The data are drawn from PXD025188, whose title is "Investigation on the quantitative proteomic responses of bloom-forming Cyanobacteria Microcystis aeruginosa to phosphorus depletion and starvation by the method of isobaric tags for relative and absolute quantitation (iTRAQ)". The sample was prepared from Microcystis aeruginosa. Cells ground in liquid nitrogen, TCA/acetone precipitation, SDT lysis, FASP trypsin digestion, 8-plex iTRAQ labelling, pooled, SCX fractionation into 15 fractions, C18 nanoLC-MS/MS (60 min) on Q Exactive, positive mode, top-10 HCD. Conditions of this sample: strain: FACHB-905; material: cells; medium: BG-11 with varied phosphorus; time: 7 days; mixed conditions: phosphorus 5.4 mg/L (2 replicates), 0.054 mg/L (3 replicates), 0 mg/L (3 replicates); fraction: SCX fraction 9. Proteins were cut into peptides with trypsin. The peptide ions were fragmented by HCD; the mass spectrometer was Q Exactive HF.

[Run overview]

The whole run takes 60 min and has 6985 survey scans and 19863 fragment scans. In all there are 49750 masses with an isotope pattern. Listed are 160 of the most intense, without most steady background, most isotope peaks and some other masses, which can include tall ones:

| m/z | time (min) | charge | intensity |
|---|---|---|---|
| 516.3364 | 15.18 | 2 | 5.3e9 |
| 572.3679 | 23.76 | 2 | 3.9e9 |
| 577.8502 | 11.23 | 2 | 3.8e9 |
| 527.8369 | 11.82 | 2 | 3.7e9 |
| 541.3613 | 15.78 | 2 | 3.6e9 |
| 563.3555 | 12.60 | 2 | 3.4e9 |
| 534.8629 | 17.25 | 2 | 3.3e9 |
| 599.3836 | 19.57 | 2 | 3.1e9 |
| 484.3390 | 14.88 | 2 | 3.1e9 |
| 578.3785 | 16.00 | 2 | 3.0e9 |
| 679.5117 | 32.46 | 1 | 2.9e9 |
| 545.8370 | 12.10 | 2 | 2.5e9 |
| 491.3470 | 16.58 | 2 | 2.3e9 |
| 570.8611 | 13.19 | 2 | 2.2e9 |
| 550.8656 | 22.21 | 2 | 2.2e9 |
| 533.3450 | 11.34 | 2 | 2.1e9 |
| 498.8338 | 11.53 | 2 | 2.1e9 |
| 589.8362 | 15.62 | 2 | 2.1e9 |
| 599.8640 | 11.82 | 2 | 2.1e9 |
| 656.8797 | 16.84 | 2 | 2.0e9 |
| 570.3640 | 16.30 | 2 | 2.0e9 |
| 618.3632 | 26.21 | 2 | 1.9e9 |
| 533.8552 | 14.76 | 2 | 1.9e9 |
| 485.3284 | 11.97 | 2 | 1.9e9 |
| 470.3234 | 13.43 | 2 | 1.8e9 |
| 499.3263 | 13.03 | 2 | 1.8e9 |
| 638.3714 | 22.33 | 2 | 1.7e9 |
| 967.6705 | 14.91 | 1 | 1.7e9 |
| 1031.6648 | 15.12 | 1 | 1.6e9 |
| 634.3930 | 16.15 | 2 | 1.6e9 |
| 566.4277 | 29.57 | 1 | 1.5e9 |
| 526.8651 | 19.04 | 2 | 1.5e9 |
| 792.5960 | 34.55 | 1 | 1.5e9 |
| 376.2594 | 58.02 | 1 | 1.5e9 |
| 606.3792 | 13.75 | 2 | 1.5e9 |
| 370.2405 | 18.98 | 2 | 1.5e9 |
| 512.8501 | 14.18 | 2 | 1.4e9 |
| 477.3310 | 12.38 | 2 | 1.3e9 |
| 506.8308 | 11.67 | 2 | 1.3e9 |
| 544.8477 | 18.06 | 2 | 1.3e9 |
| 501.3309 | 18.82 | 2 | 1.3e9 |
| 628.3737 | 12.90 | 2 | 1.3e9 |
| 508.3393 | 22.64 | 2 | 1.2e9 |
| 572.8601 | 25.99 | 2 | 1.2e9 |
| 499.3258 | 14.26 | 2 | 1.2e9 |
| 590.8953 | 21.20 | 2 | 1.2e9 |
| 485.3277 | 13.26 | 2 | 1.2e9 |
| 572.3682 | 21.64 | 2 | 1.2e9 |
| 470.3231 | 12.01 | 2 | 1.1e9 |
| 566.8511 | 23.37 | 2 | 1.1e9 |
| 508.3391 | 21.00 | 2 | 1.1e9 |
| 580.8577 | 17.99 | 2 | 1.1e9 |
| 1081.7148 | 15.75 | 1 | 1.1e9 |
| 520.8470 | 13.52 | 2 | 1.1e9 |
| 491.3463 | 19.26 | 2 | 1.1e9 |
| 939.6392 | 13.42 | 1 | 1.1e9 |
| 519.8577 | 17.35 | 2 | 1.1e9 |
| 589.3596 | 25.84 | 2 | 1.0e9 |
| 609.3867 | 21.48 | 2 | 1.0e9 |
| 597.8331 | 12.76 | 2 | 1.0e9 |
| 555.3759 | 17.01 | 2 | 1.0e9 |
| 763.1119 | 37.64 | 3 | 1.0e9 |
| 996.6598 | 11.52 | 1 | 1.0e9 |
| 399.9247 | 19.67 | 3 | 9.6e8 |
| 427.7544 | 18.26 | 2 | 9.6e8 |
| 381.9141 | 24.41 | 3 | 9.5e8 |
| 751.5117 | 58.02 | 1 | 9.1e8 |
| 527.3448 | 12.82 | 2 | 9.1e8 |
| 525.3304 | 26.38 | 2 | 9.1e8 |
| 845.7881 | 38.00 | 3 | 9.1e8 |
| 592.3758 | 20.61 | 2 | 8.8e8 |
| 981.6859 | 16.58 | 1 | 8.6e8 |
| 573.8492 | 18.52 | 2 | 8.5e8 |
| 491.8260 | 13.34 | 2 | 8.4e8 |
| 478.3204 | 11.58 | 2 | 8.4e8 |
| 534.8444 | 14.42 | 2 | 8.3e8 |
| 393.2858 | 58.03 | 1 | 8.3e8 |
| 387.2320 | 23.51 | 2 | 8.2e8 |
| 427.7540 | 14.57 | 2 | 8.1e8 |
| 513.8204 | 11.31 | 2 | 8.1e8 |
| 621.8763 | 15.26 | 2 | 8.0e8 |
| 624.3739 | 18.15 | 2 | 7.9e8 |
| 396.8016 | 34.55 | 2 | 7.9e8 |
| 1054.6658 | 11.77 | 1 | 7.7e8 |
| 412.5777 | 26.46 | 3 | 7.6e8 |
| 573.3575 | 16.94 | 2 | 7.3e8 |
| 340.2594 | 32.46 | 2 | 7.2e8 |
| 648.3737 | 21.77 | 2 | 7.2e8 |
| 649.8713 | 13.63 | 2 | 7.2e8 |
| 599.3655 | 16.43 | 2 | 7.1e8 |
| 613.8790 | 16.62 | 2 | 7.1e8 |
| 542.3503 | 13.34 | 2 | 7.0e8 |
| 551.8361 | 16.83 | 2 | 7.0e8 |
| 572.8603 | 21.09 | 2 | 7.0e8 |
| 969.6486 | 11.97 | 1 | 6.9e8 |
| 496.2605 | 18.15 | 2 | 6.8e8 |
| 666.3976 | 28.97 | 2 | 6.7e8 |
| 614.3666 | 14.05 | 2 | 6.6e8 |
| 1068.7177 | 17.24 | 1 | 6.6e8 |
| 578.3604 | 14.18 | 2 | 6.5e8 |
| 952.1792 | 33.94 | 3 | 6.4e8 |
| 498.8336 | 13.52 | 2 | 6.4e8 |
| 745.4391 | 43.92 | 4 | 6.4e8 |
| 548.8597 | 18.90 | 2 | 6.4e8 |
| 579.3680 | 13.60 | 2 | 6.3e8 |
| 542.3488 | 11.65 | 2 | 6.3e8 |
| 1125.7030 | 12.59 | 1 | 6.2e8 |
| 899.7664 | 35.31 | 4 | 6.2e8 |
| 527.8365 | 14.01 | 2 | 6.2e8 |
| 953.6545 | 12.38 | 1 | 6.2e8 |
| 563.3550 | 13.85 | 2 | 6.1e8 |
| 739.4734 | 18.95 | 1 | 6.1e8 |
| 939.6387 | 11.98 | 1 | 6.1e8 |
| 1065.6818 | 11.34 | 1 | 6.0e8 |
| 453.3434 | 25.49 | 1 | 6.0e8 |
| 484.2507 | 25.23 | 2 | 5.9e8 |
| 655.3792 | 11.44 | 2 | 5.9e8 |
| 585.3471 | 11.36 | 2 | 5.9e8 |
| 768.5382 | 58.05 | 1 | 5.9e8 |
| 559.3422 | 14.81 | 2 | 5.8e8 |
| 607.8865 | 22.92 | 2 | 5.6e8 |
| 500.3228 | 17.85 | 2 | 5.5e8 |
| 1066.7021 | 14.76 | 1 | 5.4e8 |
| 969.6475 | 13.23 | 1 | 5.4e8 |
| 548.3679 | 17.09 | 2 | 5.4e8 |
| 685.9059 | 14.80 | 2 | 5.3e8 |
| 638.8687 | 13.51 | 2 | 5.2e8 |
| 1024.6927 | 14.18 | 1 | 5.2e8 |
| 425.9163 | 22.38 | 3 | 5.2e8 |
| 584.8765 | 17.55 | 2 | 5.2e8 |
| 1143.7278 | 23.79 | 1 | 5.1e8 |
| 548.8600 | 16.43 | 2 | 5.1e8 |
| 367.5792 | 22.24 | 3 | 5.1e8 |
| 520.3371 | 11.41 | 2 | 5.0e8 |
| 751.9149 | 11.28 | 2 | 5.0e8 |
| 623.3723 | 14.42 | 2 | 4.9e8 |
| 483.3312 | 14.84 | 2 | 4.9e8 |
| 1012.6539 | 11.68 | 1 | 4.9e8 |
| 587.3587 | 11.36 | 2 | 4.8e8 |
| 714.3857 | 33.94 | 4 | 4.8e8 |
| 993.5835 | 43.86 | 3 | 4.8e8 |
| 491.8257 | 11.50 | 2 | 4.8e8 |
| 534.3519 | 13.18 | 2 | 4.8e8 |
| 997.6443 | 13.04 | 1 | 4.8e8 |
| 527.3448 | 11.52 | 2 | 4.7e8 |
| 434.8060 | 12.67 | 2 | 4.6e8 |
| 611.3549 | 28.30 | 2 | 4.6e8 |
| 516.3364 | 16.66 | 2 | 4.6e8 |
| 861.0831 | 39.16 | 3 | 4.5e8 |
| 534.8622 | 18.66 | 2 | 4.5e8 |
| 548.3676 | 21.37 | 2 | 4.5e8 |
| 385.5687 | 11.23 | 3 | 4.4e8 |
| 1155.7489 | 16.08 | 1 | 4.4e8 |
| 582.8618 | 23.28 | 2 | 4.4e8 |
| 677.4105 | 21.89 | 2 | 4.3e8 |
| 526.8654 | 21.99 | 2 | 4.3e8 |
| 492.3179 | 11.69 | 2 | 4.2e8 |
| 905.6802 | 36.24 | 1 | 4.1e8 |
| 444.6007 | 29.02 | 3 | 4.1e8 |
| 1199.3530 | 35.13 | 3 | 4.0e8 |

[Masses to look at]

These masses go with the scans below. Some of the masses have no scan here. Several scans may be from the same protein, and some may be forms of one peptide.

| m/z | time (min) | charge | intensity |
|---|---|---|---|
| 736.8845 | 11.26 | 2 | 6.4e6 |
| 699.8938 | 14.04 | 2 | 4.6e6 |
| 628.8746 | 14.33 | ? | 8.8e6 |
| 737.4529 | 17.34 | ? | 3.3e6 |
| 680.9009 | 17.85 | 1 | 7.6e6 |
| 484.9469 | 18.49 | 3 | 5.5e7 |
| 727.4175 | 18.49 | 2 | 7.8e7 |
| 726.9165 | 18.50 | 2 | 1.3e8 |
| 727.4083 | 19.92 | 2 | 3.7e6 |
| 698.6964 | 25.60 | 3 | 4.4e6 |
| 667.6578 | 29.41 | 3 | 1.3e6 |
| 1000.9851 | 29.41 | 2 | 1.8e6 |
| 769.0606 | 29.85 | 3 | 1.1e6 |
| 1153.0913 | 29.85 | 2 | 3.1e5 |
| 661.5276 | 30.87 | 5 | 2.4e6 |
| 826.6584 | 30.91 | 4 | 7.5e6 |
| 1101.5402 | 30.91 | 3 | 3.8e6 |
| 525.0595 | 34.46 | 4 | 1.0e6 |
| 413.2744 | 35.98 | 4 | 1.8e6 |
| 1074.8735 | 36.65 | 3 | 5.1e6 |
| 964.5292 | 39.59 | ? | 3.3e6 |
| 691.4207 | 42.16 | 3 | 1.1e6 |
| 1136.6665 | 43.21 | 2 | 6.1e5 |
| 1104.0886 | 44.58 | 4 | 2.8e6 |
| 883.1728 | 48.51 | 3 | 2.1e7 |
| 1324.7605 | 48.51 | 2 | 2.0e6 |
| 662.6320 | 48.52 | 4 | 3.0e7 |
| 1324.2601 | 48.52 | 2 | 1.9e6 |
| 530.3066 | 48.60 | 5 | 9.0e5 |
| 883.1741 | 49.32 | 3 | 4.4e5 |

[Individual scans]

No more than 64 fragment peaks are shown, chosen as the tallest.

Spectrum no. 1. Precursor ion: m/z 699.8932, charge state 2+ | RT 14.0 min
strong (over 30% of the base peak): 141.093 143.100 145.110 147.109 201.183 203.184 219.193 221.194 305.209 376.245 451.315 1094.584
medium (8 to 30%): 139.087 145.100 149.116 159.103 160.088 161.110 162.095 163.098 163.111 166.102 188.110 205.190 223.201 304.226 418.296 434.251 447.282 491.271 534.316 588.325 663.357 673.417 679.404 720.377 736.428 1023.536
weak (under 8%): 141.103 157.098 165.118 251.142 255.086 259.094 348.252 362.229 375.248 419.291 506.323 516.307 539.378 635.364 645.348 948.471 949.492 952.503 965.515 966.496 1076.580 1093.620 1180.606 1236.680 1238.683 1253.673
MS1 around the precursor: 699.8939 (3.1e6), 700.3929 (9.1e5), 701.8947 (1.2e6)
Ranked matches:
* (+304.21)-AASEGPMK(+304.21) - near certain, 98%
Source protein: Glyceraldehyde-3-phosphate dehydrogenase (MAE_34890, B0JMM6)
Peak assignments: intact tag 305.21, a1 348.25, b1 376.25, a2 419.29, b2 447.28, y1 451.32, a3 506.32, b3-18 516.31, b3 534.32, a4 635.36, b4-18 645.35, b4 663.36, y3 679.40, b5 720.38, y4 736.43, b7 948.47, y6 952.50, y7 1023.54

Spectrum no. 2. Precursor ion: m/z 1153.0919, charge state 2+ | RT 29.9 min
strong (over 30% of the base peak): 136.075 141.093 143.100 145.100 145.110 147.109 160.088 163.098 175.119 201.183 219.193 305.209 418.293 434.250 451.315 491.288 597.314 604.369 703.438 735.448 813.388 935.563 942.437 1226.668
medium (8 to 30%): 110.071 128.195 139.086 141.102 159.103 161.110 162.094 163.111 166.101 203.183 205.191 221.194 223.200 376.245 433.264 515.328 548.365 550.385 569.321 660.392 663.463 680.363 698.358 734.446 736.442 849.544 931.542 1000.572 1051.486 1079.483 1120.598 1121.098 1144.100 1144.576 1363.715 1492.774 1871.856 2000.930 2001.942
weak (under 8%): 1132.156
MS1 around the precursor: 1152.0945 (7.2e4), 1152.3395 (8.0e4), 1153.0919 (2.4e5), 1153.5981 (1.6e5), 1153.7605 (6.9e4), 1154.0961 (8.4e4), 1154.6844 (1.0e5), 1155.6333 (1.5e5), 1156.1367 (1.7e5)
Ranked matches:
* (+304.21)-EYTDEHPEGTVVEQLVR - very likely, 90%
Source protein: Protein GrpE (grpE, B0JN66)
Peak assignments: H immonium 110.07, Y immonium 136.08, y1 175.12, intact tag 305.21, b1 434.25, y4 515.33, a2 569.32, b2 597.31, b3-18 680.36, b3 698.36, b4 813.39, b5 942.44, y9 1000.57, b6 1079.48, precursor-18^2 1144.10, precursor-17^2 1144.58, y11 1226.67, y12 1363.72, y13 1492.77

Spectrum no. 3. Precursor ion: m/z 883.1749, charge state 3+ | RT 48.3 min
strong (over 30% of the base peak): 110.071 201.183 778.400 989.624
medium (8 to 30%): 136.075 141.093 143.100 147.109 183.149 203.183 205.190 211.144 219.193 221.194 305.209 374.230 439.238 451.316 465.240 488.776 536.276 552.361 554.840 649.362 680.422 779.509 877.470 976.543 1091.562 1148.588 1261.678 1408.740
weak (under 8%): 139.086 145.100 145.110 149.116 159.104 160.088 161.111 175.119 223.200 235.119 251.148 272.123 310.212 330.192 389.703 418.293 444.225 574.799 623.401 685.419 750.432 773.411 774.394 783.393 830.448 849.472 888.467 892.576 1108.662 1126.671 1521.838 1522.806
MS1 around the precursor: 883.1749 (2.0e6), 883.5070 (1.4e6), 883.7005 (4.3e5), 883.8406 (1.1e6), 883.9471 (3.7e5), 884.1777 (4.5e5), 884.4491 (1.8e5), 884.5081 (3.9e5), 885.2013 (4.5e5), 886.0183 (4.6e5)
Ranked matches:
* (+304.21)-C(+57.02)ALEVVDGLFLHPLVGATK(+304.21) - near certain, 99%
Source protein: Sulfate adenylyltransferase (sat, B0JW81)
Peak assignments: H immonium 110.07, internal-PL-28 183.15, internal-PL 211.14, internal-HP 235.12, internal-LH 251.15, internal-VDG 272.12, intact tag 305.21, internal-PLV 310.21, y1 451.32, b1 465.24, b2 536.28, y2 552.36, y8-18^2 554.84, y3 623.40, b3 649.36, y4 680.42, y10-17^2 685.42, b4 778.40, a5 849.47, b5 877.47, y6 892.58, b6 976.54, y7 989.62, b7 1091.56, y8-18 1108.66, y8 1126.67, b8 1148.59, b9 1261.68, b10 1408.74, b11 1521.84

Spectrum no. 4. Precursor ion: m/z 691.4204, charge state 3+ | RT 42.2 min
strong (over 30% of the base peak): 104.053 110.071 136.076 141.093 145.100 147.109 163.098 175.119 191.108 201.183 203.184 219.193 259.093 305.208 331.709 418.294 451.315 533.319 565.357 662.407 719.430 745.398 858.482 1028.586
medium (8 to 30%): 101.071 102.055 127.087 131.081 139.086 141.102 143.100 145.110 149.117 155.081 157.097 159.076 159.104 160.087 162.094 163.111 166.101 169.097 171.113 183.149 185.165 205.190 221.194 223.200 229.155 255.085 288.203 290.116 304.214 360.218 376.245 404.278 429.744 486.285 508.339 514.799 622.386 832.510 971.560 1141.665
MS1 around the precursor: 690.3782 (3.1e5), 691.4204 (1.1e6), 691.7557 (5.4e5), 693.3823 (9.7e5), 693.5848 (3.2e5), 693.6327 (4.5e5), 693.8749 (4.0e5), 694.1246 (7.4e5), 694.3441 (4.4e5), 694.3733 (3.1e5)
Ranked matches:
* (+304.21)-IDPDLIGLVIGPGGK(+304.21) - near certain, 99%
Source protein: Polyribonucleotide nucleotidyltransferase (pnp, B0JYC3)
Peak assignments: intact tag 305.21, y4^2 331.71, y5^2 360.22, b1 418.29, y1 451.32, y2 508.34, b2 533.32, y3 565.36, y4 662.41, y5 719.43, b4 745.40, y6 832.51, b5 858.48, b6 971.56, b7 1028.59, b8 1141.67

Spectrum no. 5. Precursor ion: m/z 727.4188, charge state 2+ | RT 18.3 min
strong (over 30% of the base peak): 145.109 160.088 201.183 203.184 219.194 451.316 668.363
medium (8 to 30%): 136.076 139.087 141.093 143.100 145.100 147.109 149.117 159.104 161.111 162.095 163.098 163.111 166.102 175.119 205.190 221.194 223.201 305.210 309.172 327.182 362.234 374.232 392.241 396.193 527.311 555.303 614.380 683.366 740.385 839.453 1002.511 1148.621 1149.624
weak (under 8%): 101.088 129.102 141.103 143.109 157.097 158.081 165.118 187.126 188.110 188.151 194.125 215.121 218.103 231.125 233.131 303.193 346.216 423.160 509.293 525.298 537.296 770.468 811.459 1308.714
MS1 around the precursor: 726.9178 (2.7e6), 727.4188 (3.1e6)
Ranked matches:
* (+304.21)-SYQGVYK(+304.21) as its M+1 isotope - near certain, 99%
Source protein: Protein GrpE (grpE, B0JN66)
Peak assignments: Y immonium 136.08, intact tag 305.21, b1 392.24, y1 451.32, a2 527.31, b2-18 537.30, b2 555.30, y2 614.38, b3 683.37, b4 740.39, y4 770.47, a5 811.46, b5 839.45, b6 1002.51

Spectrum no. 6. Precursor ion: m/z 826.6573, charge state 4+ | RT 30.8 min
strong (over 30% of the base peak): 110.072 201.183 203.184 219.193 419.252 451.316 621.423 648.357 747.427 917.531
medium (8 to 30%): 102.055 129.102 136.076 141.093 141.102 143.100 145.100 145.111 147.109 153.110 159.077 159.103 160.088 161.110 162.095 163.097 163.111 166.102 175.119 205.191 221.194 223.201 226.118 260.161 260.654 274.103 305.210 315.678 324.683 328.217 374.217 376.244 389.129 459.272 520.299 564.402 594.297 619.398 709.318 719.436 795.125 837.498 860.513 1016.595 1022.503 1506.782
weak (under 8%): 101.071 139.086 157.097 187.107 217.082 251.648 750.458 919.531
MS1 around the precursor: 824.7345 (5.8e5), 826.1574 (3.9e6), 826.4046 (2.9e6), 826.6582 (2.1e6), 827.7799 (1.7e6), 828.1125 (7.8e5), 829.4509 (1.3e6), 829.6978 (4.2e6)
Ranked matches:
* (+304.21)-NTQVLGVSADDVDSHAEFC(+57.02)DSEGLK(+304.21) as its M+2 isotope - near certain, 99%
Source protein: thioredoxin-dependent peroxiredoxin (MAE_15330, B0JV21)
Peak assignments: Q immonium 101.07, E immonium 102.06, H immonium 110.07, internal-SAD 274.10, intact tag 305.21, internal-SADD 389.13, b1 419.25, y1 451.32, b2 520.30, y2 564.40, y3 621.42, b3 648.36, a4 719.44, b4 747.43, y4 750.46, y5 837.50, b5 860.51, b6 917.53, b7 1016.60

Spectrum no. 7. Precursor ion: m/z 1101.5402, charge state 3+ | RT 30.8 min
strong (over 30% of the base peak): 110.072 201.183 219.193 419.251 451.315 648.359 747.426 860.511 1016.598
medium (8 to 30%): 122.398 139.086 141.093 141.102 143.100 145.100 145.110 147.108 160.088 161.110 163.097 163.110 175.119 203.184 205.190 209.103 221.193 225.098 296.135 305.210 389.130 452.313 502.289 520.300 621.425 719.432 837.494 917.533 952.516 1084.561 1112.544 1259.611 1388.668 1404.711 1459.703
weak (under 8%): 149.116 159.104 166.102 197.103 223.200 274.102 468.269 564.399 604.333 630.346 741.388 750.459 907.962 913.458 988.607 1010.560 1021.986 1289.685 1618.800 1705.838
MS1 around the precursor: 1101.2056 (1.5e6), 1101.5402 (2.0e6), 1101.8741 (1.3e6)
Ranked matches:
* (+304.21)-NTQVLGVSADDVDSHAEFC(+57.02)DSEGLK(+304.21) as its M+1 isotope - near certain, 99%
Source protein: thioredoxin-dependent peroxiredoxin (MAE_15330, B0JV21)
Peak assignments: H immonium 110.07, internal-SH-28 197.10, internal-HA 209.10, internal-SH 225.10, internal-SAD 274.10, internal-SHA 296.14, intact tag 305.21, internal-SADD 389.13, b1 419.25, y1 451.32, b2-18 502.29, b2 520.30, y2 564.40, y3 621.43, b3-18 630.35, b3 648.36, a4 719.43, b4 747.43, y4 750.46, y5 837.49, b5 860.51, b15-17^2 913.46, b6 917.53, y6 952.52, a7 988.61, b7 1016.60, b17^2 1021.99, y7 1112.54, y8 1259.61, b10 1289.69, y9 1388.67, b11 1404.71, y10 1459.70, b13 1618.80, b14 1705.84

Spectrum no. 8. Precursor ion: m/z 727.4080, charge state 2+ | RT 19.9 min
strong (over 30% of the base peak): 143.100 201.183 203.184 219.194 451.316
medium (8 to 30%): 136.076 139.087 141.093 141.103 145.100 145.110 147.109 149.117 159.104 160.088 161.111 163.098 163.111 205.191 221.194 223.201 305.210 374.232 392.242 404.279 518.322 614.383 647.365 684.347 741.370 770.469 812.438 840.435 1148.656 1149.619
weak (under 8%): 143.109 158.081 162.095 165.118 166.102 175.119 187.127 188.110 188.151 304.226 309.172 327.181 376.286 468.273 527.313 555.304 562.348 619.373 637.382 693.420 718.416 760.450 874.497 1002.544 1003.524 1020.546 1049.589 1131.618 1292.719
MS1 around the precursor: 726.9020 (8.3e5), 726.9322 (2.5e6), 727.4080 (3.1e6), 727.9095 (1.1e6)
Ranked matches:
* (+304.21)-SYQ(+0.98)GVYK(+304.21) - near certain, 99%
Source protein: Protein GrpE (grpE, B0JN66)
Peak assignments: Y immonium 136.08, intact tag 305.21, b1 392.24, y1 451.32, a2 527.31, b2 555.30, y2 614.38, b3 684.35, b4 741.37, y4 770.47, a5 812.44, b5 840.44

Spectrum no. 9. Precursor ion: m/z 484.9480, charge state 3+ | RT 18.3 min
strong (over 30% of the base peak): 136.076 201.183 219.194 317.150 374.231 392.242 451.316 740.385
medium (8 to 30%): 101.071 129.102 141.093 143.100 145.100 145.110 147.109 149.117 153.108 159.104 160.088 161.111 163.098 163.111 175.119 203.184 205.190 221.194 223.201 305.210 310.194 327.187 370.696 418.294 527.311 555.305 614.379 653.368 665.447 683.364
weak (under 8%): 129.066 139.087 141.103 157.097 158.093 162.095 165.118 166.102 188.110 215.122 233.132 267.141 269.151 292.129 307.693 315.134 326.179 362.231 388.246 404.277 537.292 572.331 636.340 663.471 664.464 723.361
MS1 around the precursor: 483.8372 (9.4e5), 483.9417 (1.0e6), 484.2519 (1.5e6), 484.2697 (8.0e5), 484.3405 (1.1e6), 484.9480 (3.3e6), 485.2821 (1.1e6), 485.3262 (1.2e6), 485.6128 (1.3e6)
Compared with scan 8, this peptide measures about 0.98 Da lighter. Shared peaks include scan 8's b1, b2, y1 and y2. Shifted by that mass: scan 8's b3 to 683.36, b4 to 740.39.
Ranked matches:
* (+304.21)-SYQGVYK(+304.21) - near certain, 99%
Source protein: Protein GrpE (grpE, B0JN66)
Peak assignments: Q immonium 101.07, Y immonium 136.08, intact tag 305.21, y2^2 307.69, b1 392.24, y1 451.32, a2 527.31, b2-18 537.29, b2 555.31, y2 614.38, b3 683.36, b4-17 723.36, b4 740.39

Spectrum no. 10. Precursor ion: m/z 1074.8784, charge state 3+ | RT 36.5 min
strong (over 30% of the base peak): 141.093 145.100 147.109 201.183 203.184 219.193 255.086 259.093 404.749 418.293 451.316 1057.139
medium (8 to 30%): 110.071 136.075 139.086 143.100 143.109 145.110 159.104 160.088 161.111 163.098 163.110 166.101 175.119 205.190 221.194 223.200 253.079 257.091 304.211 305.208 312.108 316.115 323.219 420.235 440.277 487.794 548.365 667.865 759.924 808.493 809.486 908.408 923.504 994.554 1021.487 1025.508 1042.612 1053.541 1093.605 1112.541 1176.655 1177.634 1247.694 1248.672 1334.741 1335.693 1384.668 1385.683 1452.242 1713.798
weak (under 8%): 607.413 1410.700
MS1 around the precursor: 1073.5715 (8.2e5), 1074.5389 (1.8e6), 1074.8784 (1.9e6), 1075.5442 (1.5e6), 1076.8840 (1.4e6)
Ranked matches:
* (+304.21)-DFAISRPGGDFPSNEIPDDSLNRIQR as its M+2 isotope - toss-up, 50%
* (+304.21)-EYRTYFHLGNSWGVNESTAYRIVR - long shot, 15%
* (+304.21)-DFAISRPGGDFPSN(+0.98)EIPDDSLNRIQR as its M+1 isotope - long shot, 5%
* none of these - long shot, 30%
Source protein: Translocation and assembly module TamB C-terminal domain-containing protein (MAE_43590, B0JSM3), if the peptide is right
Peak assignments for the leading candidate: y1 175.12, b1 420.24, b6 994.55

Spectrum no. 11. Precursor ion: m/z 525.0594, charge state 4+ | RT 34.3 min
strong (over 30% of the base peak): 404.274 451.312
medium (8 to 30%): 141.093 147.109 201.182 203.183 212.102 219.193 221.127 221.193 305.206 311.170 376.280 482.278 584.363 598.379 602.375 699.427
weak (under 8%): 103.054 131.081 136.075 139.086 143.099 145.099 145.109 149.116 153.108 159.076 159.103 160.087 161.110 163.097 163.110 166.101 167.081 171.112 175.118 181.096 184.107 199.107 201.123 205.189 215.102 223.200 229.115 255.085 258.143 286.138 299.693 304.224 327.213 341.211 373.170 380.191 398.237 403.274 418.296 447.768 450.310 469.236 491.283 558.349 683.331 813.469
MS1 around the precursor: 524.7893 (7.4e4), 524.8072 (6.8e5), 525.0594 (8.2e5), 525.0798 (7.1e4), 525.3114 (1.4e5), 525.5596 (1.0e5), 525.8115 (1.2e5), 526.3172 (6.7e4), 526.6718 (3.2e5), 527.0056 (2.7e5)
Ranked matches:
* (+304.21)-VPTPNVSAVDLTFK(+304.21) as its M+1 isotope - likely, 80%
* none of these - long shot, 20%
Source protein: Glyceraldehyde-3-phosphate dehydrogenase (MAE_34890, B0JMM6), if the peptide is right
Peak assignments: internal-SA-28 131.08, internal-SA 159.08, internal-AV 171.11, internal-PT-18 181.10, internal-PN-28 184.11, internal-PT 199.11, internal-DL-28 201.12, internal-PN 212.10, internal-VD 215.10, internal-DL 229.12, internal-VSA 258.14, internal-AVD 286.14, y2^2 299.69, intact tag 305.21, internal-PNV 311.17, y3-18^2 341.21, internal-SAVD 373.17, a1 376.28, b1 404.27, y1 451.31, internal-PNVSA 469.24, b3-18 584.36, y2 598.38, b3 602.38, b4 699.43, b5 813.47

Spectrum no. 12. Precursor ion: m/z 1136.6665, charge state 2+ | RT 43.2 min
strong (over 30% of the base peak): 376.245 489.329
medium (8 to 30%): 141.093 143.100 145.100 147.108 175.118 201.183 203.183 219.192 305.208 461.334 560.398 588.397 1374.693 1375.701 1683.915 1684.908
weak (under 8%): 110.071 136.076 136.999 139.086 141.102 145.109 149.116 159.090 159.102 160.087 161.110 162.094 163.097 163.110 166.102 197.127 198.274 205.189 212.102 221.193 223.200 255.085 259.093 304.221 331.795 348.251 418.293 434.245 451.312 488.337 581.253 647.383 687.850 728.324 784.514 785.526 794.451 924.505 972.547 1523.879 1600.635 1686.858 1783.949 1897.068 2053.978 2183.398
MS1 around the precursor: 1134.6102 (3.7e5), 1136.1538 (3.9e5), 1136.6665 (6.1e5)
Ranked matches:
* (+304.21)-AIVPVLPPQEEFPYVLR as its M+1 isotope - near certain, 99%
Source protein: Polyribonucleotide nucleotidyltransferase (pnp, B0JYC3)
Peak assignments: Y immonium 136.08, y1 175.12, internal-VP 197.13, intact tag 305.21, a1 348.25, b1 376.25, a2 461.33, b2 489.33, a3 560.40, internal-PPQEE 581.25, b3 588.40, y5 647.38, y11^2 687.85, internal-PPQEEF 728.32, b5 784.51, y6 794.45, y11 1374.69, y11+i 1375.70, y14 1683.92, y14+i 1684.91

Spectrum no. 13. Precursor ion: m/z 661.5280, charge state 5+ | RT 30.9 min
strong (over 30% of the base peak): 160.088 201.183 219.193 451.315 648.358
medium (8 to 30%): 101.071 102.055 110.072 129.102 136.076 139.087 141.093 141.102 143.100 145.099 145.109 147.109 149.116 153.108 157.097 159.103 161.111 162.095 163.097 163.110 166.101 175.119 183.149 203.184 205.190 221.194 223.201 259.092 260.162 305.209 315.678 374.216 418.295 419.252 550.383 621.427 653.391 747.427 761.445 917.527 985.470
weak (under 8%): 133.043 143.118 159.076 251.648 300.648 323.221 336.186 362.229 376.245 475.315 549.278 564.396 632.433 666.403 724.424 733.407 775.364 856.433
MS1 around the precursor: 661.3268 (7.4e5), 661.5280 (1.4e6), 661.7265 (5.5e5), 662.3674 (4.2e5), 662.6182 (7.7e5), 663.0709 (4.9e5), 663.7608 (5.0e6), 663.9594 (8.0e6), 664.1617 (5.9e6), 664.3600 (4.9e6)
Ranked matches:
* (+304.21)-NTQVLGVSADDVDSHAEFC(+57.02)DSEGLK(+304.21) as its M+2 isotope - very likely, 90%
Source protein: thioredoxin-dependent peroxiredoxin (MAE_15330, B0JV21)
Peak assignments: Q immonium 101.07, E immonium 102.06, H immonium 110.07, C(cam) immonium 133.04, intact tag 305.21, b1 419.25, y1 451.32, y2 564.40, y3 621.43, b3 648.36, b4 747.43, b6 917.53

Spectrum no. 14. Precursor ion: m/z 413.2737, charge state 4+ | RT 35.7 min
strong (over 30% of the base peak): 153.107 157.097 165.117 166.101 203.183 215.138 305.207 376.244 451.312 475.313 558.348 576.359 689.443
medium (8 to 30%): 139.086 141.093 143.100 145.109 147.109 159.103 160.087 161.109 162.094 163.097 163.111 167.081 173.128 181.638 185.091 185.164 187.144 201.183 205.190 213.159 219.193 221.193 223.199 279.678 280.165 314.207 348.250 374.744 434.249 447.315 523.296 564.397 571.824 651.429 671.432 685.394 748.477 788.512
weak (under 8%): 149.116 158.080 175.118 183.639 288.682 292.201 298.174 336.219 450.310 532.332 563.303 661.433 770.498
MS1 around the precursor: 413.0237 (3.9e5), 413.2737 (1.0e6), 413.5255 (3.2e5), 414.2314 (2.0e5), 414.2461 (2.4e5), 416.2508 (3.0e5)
Ranked matches:
* (+304.21)-AVTLVIPSLK(+304.21) as its M+1 isotope - near certain, 99%
Source protein: Glyceraldehyde-3-phosphate dehydrogenase (MAE_34890, B0JMM6)
Peak assignments: internal-IPS-18 280.17, internal-IPS 298.17, intact tag 305.21, internal-VTL 314.21, a1 348.25, y4^2 374.74, b1 376.24, a2 447.32, y1 451.31, b2 475.31, b3-18 558.35, y2 564.40, b3 576.36, y3 651.43, b4-18 671.43, b4 689.44, y4 748.48, b5-18 770.50, b5 788.51

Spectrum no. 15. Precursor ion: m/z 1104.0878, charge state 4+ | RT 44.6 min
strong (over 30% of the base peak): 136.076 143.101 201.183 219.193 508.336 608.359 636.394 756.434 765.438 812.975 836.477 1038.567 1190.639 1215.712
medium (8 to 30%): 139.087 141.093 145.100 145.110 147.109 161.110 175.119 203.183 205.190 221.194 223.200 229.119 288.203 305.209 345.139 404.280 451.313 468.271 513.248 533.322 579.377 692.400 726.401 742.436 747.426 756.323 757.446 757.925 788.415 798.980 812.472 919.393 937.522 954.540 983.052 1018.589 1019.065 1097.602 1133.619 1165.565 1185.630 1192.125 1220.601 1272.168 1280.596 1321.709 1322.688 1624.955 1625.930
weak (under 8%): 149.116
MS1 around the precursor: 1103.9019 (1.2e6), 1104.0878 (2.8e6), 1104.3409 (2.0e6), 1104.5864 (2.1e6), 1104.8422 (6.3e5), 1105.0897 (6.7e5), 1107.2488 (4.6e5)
Ranked matches:
* (+304.21)-YSIK(+304.21)DPAQLPWGATGADYVVESTGLFTTAEGAGK(+304.21) - near certain, 99%
Source protein: Glyceraldehyde-3-phosphate dehydrogenase (MAE_34890, B0JMM6)
Peak assignments: Y immonium 136.08, internal-VE 229.12, intact tag 305.21, internal-TGAD 345.14, y1 451.31, b1 468.27, y2 508.34, y3 579.38, b5^2 608.36, y4 636.39, b7^2 692.40, y5-18 747.43, b8^2 756.43, y5 765.44, b9^2 812.98, y6 836.48, y7 937.52, b11^2 954.54, b12^2 983.05, y8 1038.57, b15^2 1097.60, y9 1185.63, b17^2 1190.64, b5 1215.71, b18^2 1272.17, b19^2 1321.71, b9 1624.96

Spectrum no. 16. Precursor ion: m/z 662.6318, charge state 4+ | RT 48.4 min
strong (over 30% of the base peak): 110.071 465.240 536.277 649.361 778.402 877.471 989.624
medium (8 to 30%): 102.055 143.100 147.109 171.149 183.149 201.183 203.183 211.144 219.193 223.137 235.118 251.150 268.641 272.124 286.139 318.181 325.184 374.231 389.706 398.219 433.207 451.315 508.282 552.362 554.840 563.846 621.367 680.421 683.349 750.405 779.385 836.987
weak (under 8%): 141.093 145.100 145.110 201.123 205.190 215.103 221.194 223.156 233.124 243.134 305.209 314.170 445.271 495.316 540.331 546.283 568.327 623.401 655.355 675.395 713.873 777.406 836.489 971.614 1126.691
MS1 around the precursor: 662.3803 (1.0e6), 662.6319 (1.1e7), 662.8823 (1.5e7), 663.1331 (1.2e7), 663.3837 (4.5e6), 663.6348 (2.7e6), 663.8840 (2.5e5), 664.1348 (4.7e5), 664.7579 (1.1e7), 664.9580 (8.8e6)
Same neutral mass as scan 3, at another charge and at about the same time. Recurring here: scan 3's b4, b5, y1, y2, y3, y4, y7 and y8.
Ranked matches:
* (+304.21)-C(+57.02)ALEVVDGLFLHPLVGATK(+304.21) - near certain, 99%
Source protein: Sulfate adenylyltransferase (sat, B0JW81)
Peak assignments: E immonium 102.06, H immonium 110.07, internal-PL-28 183.15, internal-PL 211.14, internal-VD 215.10, internal-LH-28 223.16, internal-HP 235.12, internal-LE 243.13, internal-LH 251.15, internal-VDG 272.12, internal-DGL 286.14, intact tag 305.21, internal-ALE 314.17, internal-GLF 318.18, internal-FLH 398.22, internal-DGLF 433.21, y1 451.32, b1 465.24, y7^2 495.32, a2 508.28, b2 536.28, y2 552.36, y8-18^2 554.84, y8^2 563.85, a3 621.37, y3 623.40, b3 649.36, y4 680.42, a4 750.41, b4 778.40, y13^2 836.49, y13^2+i 836.99, b5 877.47, y7-18 971.61, y7 989.62, y8 1126.69

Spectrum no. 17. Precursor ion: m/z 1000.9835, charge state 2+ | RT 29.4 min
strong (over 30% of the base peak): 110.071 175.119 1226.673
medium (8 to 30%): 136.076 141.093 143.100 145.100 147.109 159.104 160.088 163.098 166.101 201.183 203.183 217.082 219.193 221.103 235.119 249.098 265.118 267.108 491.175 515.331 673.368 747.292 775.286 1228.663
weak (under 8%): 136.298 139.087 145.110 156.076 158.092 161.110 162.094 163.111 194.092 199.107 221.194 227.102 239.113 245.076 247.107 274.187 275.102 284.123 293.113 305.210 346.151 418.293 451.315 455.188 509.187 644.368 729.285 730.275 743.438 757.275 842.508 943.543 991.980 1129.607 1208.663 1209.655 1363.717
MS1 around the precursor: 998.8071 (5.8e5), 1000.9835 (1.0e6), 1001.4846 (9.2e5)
Relative to scan 2, this peptide measures about 304.22 Da lighter. Shared peaks include scan 2's y1, y4, y11 and y12.
Ranked matches:
* EYTDEHPEGTVVEQLVR - near certain, 99%
Source protein: Protein GrpE (grpE, B0JN66)
Peak assignments: H immonium 110.07, Y immonium 136.08, y1-17 158.09, y1 175.12, internal-PE-28 199.11, internal-TD 217.08, internal-PE 227.10, internal-HP 235.12, internal-EH-28 239.11, internal-DE 245.08, internal-EH-18 249.10, a2 265.12, internal-EH 267.11, y2 274.19, b2-18 275.10, internal-PEG 284.12, b2 293.11, b4-18 491.18, b4 509.19, y4 515.33, y5 644.37, y12-18^2 673.37, y6 743.44, a6 747.29, b6-18 757.28, b6 775.29, y7 842.51, y8 943.54, precursor-18^2 991.98, y10 1129.61, y11-18 1208.66, y11-17 1209.66, y11 1226.67, y12 1363.72

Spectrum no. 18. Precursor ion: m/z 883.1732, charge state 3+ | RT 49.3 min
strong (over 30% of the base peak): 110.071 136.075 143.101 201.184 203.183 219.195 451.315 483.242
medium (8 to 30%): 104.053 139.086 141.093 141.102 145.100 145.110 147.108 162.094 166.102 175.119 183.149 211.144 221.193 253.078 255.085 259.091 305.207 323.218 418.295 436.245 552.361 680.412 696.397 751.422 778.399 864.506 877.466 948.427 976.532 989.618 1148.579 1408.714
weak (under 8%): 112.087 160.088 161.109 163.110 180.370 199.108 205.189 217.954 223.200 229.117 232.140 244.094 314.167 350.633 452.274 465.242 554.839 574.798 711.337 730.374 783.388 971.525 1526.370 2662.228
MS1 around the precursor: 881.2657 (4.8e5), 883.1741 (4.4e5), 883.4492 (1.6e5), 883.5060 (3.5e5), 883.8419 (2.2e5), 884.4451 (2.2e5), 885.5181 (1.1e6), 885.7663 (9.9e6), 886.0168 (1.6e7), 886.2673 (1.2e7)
The same neutral mass as scan 16, in a different charge state. Recurring here: that scan's b1, b4, b5, y1, y2, y4 and y7.
Ranked matches:
* (+304.21)-C(+57.02)ALEVVDGLFLHPLVGATK(+304.21) - near certain, 99%
Source protein: Sulfate adenylyltransferase (sat, B0JW81)
Peak assignments: H immonium 110.07, intact tag 305.21, internal-ALE 314.17, y1 451.32, b1 465.24, y2 552.36, y8-18^2 554.84, y4 680.41, b4 778.40, b5 877.47, b6 976.53, y7 989.62, b8 1148.58

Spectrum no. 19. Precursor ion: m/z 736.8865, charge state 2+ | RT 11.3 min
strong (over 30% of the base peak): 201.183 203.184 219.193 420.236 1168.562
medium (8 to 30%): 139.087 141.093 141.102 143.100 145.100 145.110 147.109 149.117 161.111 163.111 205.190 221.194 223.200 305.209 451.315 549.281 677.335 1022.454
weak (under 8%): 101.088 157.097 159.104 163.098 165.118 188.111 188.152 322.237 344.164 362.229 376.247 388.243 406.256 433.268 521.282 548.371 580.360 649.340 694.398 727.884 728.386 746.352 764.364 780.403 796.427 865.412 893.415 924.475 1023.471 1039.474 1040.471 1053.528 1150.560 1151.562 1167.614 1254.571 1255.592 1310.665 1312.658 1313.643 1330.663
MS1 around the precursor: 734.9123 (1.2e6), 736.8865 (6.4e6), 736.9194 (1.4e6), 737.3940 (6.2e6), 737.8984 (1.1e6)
Ranked matches:
* (+304.21)-DSQEEEK(+304.21) - very likely, 85%
* none of these - long shot, 15%
Source protein: Gelsolin (GSN, Q3SX14, Bos taurus), a common contaminant
Peak assignments: intact tag 305.21, b1 420.24, y1 451.32, y2 580.36, precursor-18^2 727.88, b4-18 746.35, b4 764.36, a5 865.41, b5 893.42, b6 1022.45, y6 1053.53

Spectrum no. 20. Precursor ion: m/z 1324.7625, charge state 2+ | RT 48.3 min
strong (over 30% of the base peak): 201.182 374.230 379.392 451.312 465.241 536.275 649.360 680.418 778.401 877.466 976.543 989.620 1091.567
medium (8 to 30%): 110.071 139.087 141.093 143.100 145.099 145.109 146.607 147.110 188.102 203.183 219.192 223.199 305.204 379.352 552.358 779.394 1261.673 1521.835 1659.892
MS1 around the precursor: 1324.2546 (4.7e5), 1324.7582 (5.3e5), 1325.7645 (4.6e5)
Ranked matches:
* (+304.21)-C(+57.02)ALEVVDGLFLHPLVGATK(+304.21) as its M+1 isotope - near certain, 99%
Source protein: Sulfate adenylyltransferase (sat, B0JW81)
Peak assignments: H immonium 110.07, y1 451.31, b1 465.24, b2 536.28, y2 552.36, b3 649.36, y4 680.42, b4 778.40, b5 877.47, b6 976.54, y7 989.62, b7 1091.57, b9 1261.67, b11 1521.84

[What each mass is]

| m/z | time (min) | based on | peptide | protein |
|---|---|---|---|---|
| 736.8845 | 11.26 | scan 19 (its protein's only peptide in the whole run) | (+304.21)-DSQEEEK(+304.21) | GSN of Bos taurus, a contaminant (rests on one peptide) |
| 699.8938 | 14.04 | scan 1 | (+304.21)-AASEGPMK(+304.21) | Glyceraldehyde-3-phosphate dehydrogenase (B0JMM6) |
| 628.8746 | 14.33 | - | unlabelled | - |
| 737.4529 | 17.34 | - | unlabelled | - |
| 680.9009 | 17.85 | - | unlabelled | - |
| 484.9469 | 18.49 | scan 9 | (+304.21)-SYQGVYK(+304.21) | grpE |
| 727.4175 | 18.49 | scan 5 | (+304.21)-SYQGVYK(+304.21) as its M+1 isotope | grpE |
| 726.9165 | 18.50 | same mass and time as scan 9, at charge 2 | (+304.21)-SYQGVYK(+304.21) | grpE |
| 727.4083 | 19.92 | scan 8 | (+304.21)-SYQ(+0.98)GVYK(+304.21) | grpE |
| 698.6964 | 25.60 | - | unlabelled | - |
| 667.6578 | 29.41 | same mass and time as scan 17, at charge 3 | EYTDEHPEGTVVEQLVR | grpE |
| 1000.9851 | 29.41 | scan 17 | EYTDEHPEGTVVEQLVR | grpE |
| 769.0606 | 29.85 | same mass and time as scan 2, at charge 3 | (+304.21)-EYTDEHPEGTVVEQLVR | grpE |
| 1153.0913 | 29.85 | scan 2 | (+304.21)-EYTDEHPEGTVVEQLVR | grpE |
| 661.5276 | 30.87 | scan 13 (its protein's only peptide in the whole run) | (+304.21)-NTQVLGVSADDVDSHAEFC(+57.02)DSEGLK(+304.21) as its M+2 isotope | thioredoxin-dependent peroxiredoxin (B0JV21) (rests on one peptide) |
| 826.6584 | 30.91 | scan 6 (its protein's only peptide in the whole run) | (+304.21)-NTQVLGVSADDVDSHAEFC(+57.02)DSEGLK(+304.21) as its M+2 isotope | thioredoxin-dependent peroxiredoxin (B0JV21) (rests on one peptide) |
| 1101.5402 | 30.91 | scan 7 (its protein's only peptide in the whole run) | (+304.21)-NTQVLGVSADDVDSHAEFC(+57.02)DSEGLK(+304.21) as its M+1 isotope | thioredoxin-dependent peroxiredoxin (B0JV21) (rests on one peptide) |
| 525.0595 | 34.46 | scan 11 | (+304.21)-VPTPNVSAVDLTFK(+304.21) as its M+1 isotope (uncertain) | Glyceraldehyde-3-phosphate dehydrogenase (B0JMM6), if the peptide is right |
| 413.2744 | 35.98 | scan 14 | (+304.21)-AVTLVIPSLK(+304.21) as its M+1 isotope | Glyceraldehyde-3-phosphate dehydrogenase (B0JMM6) |
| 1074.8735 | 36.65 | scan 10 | (+304.21)-DFAISRPGGDFPSNEIPDDSLNRIQR as its M+2 isotope (only a guess) | Translocation and assembly module TamB C-terminal domain-containing protein (B0JSM3), if the peptide is right |
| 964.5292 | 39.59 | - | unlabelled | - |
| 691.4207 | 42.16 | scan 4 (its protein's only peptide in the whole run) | (+304.21)-IDPDLIGLVIGPGGK(+304.21) | pnp (rests on one peptide) |
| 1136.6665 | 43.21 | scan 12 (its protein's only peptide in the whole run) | (+304.21)-AIVPVLPPQEEFPYVLR as its M+1 isotope | pnp (rests on one peptide) |
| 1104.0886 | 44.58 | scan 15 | (+304.21)-YSIK(+304.21)DPAQLPWGATGADYVVESTGLFTTAEGAGK(+304.21) | Glyceraldehyde-3-phosphate dehydrogenase (B0JMM6) |
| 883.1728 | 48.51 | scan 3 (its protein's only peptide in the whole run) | (+304.21)-C(+57.02)ALEVVDGLFLHPLVGATK(+304.21) | sat (rests on one peptide) |
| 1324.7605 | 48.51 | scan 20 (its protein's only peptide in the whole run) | (+304.21)-C(+57.02)ALEVVDGLFLHPLVGATK(+304.21) as its M+1 isotope | sat (rests on one peptide) |
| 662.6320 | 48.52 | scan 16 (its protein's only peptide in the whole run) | (+304.21)-C(+57.02)ALEVVDGLFLHPLVGATK(+304.21) | sat (rests on one peptide) |
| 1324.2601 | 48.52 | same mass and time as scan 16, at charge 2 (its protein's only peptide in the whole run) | (+304.21)-C(+57.02)ALEVVDGLFLHPLVGATK(+304.21) | sat (rests on one peptide) |
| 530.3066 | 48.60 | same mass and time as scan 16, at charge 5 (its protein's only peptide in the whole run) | (+304.21)-C(+57.02)ALEVVDGLFLHPLVGATK(+304.21) | sat (rests on one peptide) |
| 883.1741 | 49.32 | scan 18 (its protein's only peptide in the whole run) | (+304.21)-C(+57.02)ALEVVDGLFLHPLVGATK(+304.21) | sat (rests on one peptide) |

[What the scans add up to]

- Scans 1, 14 and 15: 3 peptides of Glyceraldehyde-3-phosphate dehydrogenase (MAE_34890, B0JMM6). These scans cover residues 76-109, 219-228 and 267-274 of its 344 residues. Scan 11 may belong here too.
- Scans 2, 5, 8, 9 and 17: 2 peptides of Protein GrpE (grpE, B0JN66). These scans cover residues 146-152 and 184-200 of its 240 residues.
- Scans 4 and 12: 2 peptides of Polyribonucleotide nucleotidyltransferase (pnp, B0JYC3). These scans cover residues 420-436 and 570-584 of its 717 residues.